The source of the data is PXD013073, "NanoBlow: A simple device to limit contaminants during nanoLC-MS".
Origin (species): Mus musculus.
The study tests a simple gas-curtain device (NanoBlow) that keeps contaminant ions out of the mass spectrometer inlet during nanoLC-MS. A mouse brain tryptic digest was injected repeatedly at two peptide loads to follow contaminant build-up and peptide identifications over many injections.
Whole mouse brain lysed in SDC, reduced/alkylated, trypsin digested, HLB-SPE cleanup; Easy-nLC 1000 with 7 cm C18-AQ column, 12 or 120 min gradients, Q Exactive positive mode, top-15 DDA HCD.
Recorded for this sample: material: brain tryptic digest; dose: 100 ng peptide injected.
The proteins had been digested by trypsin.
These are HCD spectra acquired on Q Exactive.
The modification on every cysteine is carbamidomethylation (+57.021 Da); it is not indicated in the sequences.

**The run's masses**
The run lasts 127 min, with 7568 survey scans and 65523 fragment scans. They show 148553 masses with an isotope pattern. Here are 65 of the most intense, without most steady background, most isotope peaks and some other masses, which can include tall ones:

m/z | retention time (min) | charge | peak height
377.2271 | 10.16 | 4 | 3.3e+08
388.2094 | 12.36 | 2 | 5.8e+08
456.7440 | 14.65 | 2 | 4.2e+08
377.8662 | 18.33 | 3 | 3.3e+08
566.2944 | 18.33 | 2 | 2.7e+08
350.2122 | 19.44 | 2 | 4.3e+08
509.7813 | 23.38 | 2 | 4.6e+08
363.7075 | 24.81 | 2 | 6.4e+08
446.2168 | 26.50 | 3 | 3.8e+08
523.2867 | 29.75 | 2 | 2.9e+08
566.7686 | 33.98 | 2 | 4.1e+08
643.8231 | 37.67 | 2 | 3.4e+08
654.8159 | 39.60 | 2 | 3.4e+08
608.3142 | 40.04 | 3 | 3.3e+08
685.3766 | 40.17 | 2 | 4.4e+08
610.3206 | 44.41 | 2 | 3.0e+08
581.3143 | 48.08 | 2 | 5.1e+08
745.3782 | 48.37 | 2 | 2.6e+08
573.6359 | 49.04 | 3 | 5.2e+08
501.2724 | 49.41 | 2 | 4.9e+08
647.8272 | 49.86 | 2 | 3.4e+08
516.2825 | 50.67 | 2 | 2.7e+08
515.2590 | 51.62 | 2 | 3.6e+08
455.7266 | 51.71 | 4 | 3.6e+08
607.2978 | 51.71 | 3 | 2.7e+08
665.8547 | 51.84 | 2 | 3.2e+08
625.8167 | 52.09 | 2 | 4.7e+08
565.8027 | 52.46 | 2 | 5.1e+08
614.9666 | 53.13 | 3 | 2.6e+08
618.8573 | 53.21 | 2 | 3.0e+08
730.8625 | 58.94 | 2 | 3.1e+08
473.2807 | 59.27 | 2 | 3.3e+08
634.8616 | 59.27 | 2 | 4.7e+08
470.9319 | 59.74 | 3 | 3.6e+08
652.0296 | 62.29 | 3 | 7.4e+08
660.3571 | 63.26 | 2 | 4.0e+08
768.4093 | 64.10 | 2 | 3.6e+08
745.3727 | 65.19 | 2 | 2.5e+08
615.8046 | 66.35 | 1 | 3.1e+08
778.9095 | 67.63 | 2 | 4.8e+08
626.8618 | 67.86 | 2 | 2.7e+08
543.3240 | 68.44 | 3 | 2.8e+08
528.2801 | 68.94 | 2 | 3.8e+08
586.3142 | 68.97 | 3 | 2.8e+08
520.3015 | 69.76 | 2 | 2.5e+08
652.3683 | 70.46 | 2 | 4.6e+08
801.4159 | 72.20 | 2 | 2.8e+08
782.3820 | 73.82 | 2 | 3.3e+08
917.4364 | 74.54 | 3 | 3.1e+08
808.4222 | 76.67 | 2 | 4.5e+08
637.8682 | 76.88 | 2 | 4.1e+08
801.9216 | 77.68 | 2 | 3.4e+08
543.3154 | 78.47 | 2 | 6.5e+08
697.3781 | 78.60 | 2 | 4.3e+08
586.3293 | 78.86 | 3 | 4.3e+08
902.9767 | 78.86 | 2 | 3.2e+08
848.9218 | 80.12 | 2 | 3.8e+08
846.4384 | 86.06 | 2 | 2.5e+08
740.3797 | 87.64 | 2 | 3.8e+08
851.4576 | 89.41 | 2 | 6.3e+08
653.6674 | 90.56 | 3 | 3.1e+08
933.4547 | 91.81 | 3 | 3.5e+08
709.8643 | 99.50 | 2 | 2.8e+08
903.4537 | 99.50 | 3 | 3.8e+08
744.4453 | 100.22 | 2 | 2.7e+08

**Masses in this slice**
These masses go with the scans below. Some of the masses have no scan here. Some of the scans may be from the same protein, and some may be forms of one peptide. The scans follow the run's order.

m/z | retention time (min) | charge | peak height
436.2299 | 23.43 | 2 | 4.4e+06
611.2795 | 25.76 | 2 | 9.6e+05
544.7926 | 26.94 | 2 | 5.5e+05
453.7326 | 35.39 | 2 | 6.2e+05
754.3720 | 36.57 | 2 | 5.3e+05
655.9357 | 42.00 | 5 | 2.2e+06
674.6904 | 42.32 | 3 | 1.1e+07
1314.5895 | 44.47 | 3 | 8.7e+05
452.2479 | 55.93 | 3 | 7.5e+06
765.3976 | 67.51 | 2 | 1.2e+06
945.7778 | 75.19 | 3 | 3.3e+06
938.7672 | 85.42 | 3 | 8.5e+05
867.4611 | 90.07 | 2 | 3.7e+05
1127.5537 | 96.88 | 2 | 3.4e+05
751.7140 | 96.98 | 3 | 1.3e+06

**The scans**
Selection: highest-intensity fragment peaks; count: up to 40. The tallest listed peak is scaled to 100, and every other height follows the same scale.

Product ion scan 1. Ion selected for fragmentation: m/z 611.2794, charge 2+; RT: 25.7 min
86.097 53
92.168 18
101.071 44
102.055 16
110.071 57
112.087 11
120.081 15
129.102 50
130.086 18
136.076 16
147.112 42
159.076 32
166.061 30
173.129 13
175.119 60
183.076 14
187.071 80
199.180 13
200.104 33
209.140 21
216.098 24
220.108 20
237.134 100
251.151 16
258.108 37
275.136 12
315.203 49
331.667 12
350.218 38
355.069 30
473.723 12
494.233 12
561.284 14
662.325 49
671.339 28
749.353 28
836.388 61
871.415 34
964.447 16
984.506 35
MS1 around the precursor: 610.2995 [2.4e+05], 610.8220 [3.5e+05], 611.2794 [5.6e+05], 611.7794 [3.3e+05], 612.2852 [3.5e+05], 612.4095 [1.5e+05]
Fragment ions:
175.119 y1
494.233 y4
662.325 y6
331.667 y6++
749.353 y7
836.388 y8
964.447 y9
187.071 b2
258.108 b3
473.723 y9-H2O++
159.076 a2
101.071 Imm-Q
112.087 Imm-R-NH3
120.081 Imm-F
Top hit: DAAQSSPAFGDR (near certain, 99%)
From: Delta-aminolevulinic acid dehydratase (Alad, P10518)
Probable second peptide in the scan: VHLAEPSGDPAK, 2+, precursor 610.82. Ions: y1 147.112, b2 237.134, y3 315.203, b3 350.218, y7 671.339, y9 871.415

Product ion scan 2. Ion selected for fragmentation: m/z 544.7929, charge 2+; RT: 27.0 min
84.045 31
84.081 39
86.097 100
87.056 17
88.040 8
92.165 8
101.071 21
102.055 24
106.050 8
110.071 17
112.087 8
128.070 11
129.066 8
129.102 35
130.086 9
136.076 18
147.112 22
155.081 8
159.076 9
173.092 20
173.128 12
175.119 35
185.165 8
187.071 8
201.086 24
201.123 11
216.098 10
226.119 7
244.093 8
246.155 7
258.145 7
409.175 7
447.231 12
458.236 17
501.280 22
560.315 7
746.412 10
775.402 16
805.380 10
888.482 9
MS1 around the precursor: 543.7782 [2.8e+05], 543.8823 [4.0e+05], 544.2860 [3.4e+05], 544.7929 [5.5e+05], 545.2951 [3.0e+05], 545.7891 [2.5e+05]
Fragment ions:
175.119 y1
246.155 y2
560.315 y5
775.402 y7
888.482 y8
201.086 b2
173.092 a2
84.045 Imm-E-H2O
86.097 Imm-L/I
87.056 Imm-N
101.071 Imm-Q
102.055 Imm-E
112.087 Imm-R-NH3
Top hit: AELSQNISAR (near certain, 99%)
From: WD repeat-containing protein 11 (Wdr11, Q8K1X1)

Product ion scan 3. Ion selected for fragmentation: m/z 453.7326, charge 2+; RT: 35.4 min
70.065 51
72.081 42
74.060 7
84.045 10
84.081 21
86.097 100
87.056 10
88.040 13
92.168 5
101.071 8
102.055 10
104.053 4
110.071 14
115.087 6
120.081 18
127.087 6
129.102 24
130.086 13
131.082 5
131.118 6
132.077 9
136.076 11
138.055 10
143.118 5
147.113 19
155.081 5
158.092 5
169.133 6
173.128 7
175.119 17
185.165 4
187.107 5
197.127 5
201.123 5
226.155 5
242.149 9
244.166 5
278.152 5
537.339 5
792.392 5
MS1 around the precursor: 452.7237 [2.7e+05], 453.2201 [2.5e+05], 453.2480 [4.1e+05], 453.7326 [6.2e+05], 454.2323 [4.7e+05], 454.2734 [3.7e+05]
Fragment ions:
147.113 y1
278.152 y2
129.102 y1-H2O
130.086 y1-NH3
87.056 a1
84.045 Imm-Q-NH3
84.081 Imm-K-NH3
86.097 Imm-L/I
101.071 Imm-Q
104.053 Imm-M
Top hit: NCIQLMK (very likely, 85%)
From: Tripeptidyl-peptidase 2 (Tpp2, Q64514)

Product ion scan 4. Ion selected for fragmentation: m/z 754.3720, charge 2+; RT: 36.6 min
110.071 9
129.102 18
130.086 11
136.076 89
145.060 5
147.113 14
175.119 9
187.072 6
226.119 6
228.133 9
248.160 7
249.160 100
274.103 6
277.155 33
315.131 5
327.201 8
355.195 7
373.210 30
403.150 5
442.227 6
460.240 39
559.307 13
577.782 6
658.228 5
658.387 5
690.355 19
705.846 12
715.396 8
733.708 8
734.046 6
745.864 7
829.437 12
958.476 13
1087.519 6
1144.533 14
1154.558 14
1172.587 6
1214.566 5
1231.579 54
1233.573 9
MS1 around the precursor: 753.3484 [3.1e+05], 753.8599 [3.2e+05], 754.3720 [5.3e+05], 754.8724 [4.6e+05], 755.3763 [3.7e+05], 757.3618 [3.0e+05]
Fragment ions:
147.113 y1
373.210 y3
460.240 y4
559.307 y5
658.387 y6
715.396 y7
829.437 y8
958.476 y9
1087.519 y10
1144.533 y11
1231.579 y12
277.155 b2
129.102 y1-H2O
130.086 y1-NH3
355.195 y3-H2O
442.227 y4-H2O
1214.566 b12-H2O
249.160 a2
745.864 prec-NH3++
145.060 int. SG
187.072 int. GE
274.103 int. SGE
136.076 Imm-Y
Top hit: YLSGEENGVVSPEK (near certain, 99%)
From: 1-phosphatidylinositol 4,5-bisphosphate phosphodiesterase beta-1 (Plcb1, Q9Z1B3)

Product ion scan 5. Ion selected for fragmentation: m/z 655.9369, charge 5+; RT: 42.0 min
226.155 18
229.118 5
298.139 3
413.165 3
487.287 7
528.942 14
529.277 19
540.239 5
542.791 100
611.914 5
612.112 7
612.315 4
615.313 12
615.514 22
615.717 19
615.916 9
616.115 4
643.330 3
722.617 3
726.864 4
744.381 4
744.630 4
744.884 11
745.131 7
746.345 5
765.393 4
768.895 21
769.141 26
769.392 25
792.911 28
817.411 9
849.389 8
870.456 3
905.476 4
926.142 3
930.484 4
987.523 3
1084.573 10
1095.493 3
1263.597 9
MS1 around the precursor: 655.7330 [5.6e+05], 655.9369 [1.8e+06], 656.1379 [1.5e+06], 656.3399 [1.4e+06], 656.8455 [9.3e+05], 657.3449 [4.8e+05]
Fragment ions:
487.287 y5
870.456 y9
744.381 y15++
792.911 y16++
528.942 y16+++
905.476 y18++
615.313 y31^5
643.330 y13-H2O++
529.277 y16+++ M+1
615.514 y31^5 M+1
615.717 y31^5 M+2
615.916 y31^5 M+3
744.884 y15++ M+1
Top hit: TTPAEN[Deamidated]GVNHTASLAPKPPSQAPHSQPAPGSVK isolated at M+1 (toss-up, 45%); or TTPAENGVN[Deamidated]HTASLAPKPPSQAPHSQPAPGSVK isolated at M+1 (long shot, 10%); or TTPAENGVNHTASLAPKPPSQAPHSQPAPGSVK isolated at M+2 (long shot, 5%)
From: 1-phosphatidylinositol 4,5-bisphosphate phosphodiesterase beta-1 (Plcb1, Q9Z1B3), if the peptide is right

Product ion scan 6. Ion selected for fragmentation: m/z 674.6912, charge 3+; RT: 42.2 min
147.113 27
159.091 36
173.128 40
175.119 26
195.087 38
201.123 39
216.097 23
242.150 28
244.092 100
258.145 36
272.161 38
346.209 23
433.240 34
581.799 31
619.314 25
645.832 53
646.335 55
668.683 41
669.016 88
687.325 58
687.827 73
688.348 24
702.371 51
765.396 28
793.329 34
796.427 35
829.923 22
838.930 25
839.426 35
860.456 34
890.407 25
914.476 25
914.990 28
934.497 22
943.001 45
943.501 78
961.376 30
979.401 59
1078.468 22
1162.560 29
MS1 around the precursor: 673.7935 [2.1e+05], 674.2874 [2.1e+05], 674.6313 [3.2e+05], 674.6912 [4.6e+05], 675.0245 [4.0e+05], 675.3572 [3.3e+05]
Fragment ions:
147.113 y1
346.209 y3
433.240 y4
619.314 y5
860.456 y7
914.476 y16++
943.001 y17++
195.087 b2
581.799 b11++
645.832 b12++
702.371 b13++
838.930 b15++
258.145 y2-NH3
934.497 y17-NH3++
829.923 b15-H2O++
668.683 prec-H2O+++
669.016 prec-NH3+++
173.128 int. VT-CO
201.123 int. VT
216.097 int. TN
242.150 int. QL
244.092 int. NE
272.161 int. GTL
159.091 Imm-W
646.335 b12++ M+1
839.426 b15++ M+1
943.501 y17++ M+1
Top hit: HGTLRPGVTNEQLWSAQK (very likely, 90%)
From: Sideroflexin-5 (Sfxn5, Q925N0)

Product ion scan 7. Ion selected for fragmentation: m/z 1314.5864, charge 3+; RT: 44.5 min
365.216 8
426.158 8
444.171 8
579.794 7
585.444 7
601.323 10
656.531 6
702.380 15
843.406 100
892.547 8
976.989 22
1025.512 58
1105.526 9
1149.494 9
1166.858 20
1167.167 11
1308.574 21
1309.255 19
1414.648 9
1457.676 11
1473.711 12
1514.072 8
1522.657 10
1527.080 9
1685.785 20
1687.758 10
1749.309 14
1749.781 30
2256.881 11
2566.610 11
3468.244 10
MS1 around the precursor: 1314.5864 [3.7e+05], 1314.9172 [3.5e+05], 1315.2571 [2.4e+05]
Fragment ions:
601.323 y6
702.380 y7
1473.711 y15
1685.785 y17
843.406 y17++
976.989 y20++
1025.512 y21++
1105.526 y22++
1457.676 y29++
1749.781 y35++
444.171 b4
2256.881 b22
426.158 b4-H2O
1308.574 prec-H2O+++
365.216 int. PPGI
Top hit: QGEEPEGATESTGN[Deamidated]QESCPPGIPDTGSASRPDTPGTAQK (long shot, 30%); or QGEEPEGATESTGNQ[Deamidated]ESCPPGIPDTGSASRPDTPGTAQK (long shot, 15%); or QGEEPEGATESTGNQESCPPGIPDTGSASRPDTPGTAQK isolated at M+1 (long shot, 10%)
From: Protein phosphatase 1 regulatory subunit 1A (Ppp1r1a, Q9ERT9), if the peptide is right

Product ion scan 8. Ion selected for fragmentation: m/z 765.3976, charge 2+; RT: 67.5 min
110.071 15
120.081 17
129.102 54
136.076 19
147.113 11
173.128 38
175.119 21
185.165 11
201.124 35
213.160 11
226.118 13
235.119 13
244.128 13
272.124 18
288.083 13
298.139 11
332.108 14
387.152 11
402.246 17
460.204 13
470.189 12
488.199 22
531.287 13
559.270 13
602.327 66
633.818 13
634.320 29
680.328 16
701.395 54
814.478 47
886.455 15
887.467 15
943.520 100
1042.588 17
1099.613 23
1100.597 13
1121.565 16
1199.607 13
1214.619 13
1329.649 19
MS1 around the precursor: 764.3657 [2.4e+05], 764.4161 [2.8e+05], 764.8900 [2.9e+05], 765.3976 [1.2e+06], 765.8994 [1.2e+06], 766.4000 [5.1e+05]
Fragment ions:
175.119 y1
402.246 y3
531.287 y4
602.327 y5
701.395 y6
814.478 y7
943.520 y8
1042.588 y9
1099.613 y10
201.124 b2
488.199 b5
298.139 b3-H2O
470.189 b5-H2O
173.128 a2
460.204 a5
185.165 int. LV-CO
213.160 int. LV
272.124 int. DGV
288.083 int. DDG
332.108 int. TDD
387.152 int. DDGV
Top hit: VTDDGVELVAENLR (near certain, 99%)
From: F-box/LRR-repeat protein 16 (Fbxl16, A2RT62)

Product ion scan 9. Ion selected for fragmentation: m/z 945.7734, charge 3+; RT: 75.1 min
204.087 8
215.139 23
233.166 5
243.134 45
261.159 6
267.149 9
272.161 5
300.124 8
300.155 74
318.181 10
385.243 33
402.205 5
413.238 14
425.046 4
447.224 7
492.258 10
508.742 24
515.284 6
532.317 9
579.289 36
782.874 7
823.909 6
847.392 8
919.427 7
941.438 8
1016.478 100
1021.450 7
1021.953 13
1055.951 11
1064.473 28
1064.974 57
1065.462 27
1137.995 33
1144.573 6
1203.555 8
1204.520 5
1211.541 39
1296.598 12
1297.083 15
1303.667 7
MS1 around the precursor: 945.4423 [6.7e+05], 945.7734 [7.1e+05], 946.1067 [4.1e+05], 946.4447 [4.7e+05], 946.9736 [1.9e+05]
Fragment ions:
492.258 y4
579.289 y5
919.427 y8
1016.478 y9
508.742 y9++
1144.573 y10
782.874 y14++
847.392 y15++
941.438 y17++
1021.450 y18++
1064.974 y19++
1297.083 y23++
243.134 b2
300.155 b3
413.238 b4
1055.951 y19-H2O++
215.139 a2
272.161 a3
385.243 a4
233.166 int. IF-CO
261.159 int. IF
318.181 int. GIF
447.224 int. EGIF
1021.953 y18++ M+1
Top hit: LEGIFFSCSTEFN[Deamidated]TGKPPQDSPYGR (likely, 70%); or LEGIFFSCSTEFNTGKPPQDSPYGR isolated at M+1 (long shot, 20%)
From: Phytanoyl-CoA hydroxylase-interacting protein-like (Phyhipl, Q8BGT8)

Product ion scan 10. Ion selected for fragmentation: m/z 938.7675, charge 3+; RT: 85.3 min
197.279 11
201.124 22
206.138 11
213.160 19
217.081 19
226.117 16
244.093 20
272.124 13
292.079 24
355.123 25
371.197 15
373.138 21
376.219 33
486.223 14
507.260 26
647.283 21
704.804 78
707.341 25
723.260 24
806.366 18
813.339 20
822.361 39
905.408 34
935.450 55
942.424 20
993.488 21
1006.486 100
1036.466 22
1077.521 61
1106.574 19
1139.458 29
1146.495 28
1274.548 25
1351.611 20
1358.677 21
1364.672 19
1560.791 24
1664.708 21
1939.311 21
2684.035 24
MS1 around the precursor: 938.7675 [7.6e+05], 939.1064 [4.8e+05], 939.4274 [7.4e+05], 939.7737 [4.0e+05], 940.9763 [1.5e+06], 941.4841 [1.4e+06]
Fragment ions:
376.219 y3
507.260 y4
707.341 y6
822.361 y7
935.450 y8
1006.486 y9
1077.521 y10
217.081 b2
1139.458 b12
272.124 int. PSS
Top hit: SEPSSPDHGSSAIEQDLAALDAEMTQK (very likely, 90%)
From: 1-phosphatidylinositol 4,5-bisphosphate phosphodiesterase beta-1 (Plcb1, Q9Z1B3)

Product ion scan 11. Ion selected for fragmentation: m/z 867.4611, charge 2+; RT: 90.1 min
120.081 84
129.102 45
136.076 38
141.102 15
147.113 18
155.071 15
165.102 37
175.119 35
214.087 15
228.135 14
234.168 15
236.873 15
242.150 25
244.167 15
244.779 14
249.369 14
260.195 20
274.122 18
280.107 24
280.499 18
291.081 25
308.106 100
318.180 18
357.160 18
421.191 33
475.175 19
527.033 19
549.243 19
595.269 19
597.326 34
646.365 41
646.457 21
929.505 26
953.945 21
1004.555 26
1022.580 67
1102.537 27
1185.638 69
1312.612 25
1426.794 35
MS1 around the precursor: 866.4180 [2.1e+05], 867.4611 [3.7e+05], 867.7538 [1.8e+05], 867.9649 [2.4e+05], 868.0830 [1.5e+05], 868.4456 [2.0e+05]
Fragment ions:
147.113 y1
597.326 y5
1022.580 y10
1185.638 y11
1426.794 y13
308.106 b2
421.191 b3
549.243 b4
129.102 y1-H2O
280.107 a2
242.150 int. LQ
274.122 int. CL
120.081 Imm-F
136.076 Imm-Y
Top hit: FCLQYGAALIYTSVK (very likely, 90%)
From: Cytoplasmic dynein 1 light intermediate chain 1 (Dync1li1, Q8R1Q8) (or a close relative)

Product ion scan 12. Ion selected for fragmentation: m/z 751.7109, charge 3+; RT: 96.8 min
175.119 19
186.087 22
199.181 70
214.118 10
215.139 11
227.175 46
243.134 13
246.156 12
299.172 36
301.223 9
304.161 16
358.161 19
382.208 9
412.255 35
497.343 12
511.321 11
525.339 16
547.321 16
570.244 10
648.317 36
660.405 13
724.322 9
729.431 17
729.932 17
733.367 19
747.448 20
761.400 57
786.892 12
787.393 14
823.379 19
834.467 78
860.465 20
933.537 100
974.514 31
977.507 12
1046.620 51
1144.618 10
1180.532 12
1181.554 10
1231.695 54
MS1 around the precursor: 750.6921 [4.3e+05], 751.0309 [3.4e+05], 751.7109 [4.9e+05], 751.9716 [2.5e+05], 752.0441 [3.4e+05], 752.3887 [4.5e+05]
Fragment ions:
175.119 y1
246.156 y2
648.317 y5
761.400 y6
860.465 y7
974.514 y8
1144.618 y10
243.134 b2
358.161 b3
570.244 b5
724.322 b7
823.379 b8
1180.532 b12
215.139 a2
382.208 int. PGVQ
Top hit: LEDPDPGVQSAAVNVICELAR (near certain, 99%)
From: AP-3 complex subunit delta-1 (Ap3d1, O54774)

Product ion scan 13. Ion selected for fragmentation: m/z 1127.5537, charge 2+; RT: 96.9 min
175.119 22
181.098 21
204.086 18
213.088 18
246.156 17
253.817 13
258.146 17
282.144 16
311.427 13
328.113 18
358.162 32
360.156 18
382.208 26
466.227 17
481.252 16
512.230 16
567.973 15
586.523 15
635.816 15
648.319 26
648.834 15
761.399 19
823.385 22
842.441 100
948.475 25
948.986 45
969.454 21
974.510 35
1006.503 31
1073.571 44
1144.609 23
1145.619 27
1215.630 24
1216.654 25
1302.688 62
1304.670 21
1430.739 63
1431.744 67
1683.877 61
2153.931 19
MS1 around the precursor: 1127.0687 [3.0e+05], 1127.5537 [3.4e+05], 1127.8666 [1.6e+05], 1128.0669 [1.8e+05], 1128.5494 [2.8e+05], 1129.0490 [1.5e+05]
Fragment ions:
175.119 y1
246.156 y2
648.319 y5
761.399 y6
974.510 y8
1073.571 y9
1144.609 y10
1215.630 y11
1302.688 y12
1430.739 y13
1683.877 y16
842.441 y16++
948.475 y18++
358.162 b3
823.385 b8
213.088 int. DP
328.113 int. DPD
382.208 int. PGVQ
466.227 int. PDPGV
1145.619 y10 M+1
1431.744 y13 M+1
Top hit: LEDPDPGVQSAAVNVICELAR isolated at M+1 (very likely, 85%)
From: AP-3 complex subunit delta-1 (Ap3d1, O54774)

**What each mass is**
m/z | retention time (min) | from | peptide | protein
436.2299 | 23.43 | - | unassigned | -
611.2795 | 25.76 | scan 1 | DAAQSSPAFGDR | Alad
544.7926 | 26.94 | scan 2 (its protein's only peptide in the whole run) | AELSQNISAR | Wdr11 (rests on one peptide)
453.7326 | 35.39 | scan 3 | NCIQLMK | Tpp2
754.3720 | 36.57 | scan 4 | YLSGEENGVVSPEK | Plcb1
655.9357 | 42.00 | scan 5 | TTPAEN[Deamidated]GVNHTASLAPKPPSQAPHSQPAPGSVK isolated at M+1 (only a guess) | Plcb1, if the peptide is right
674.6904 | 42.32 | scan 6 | HGTLRPGVTNEQLWSAQK | Sfxn5
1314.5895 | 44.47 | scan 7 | QGEEPEGATESTGN[Deamidated]QESCPPGIPDTGSASRPDTPGTAQK (only a guess) | Ppp1r1a, if the peptide is right
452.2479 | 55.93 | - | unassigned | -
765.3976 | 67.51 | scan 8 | VTDDGVELVAENLR | Fbxl16
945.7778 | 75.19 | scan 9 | LEGIFFSCSTEFN[Deamidated]TGKPPQDSPYGR (uncertain) | Phyhipl
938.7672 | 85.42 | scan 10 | SEPSSPDHGSSAIEQDLAALDAEMTQK | Plcb1
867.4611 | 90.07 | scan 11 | FCLQYGAALIYTSVK | Dync1li1 (or a close relative)
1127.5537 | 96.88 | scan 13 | LEDPDPGVQSAAVNVICELAR isolated at M+1 | Ap3d1
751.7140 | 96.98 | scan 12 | LEDPDPGVQSAAVNVICELAR | Ap3d1

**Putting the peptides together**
- Scans 4 and 10: 2 peptides of 1-phosphatidylinositol 4,5-bisphosphate phosphodiesterase beta-1 (Plcb1, Q9Z1B3). These scans cover residues 298-311 and 978-1004 of its 1216 residues. Scan 5 may belong here too.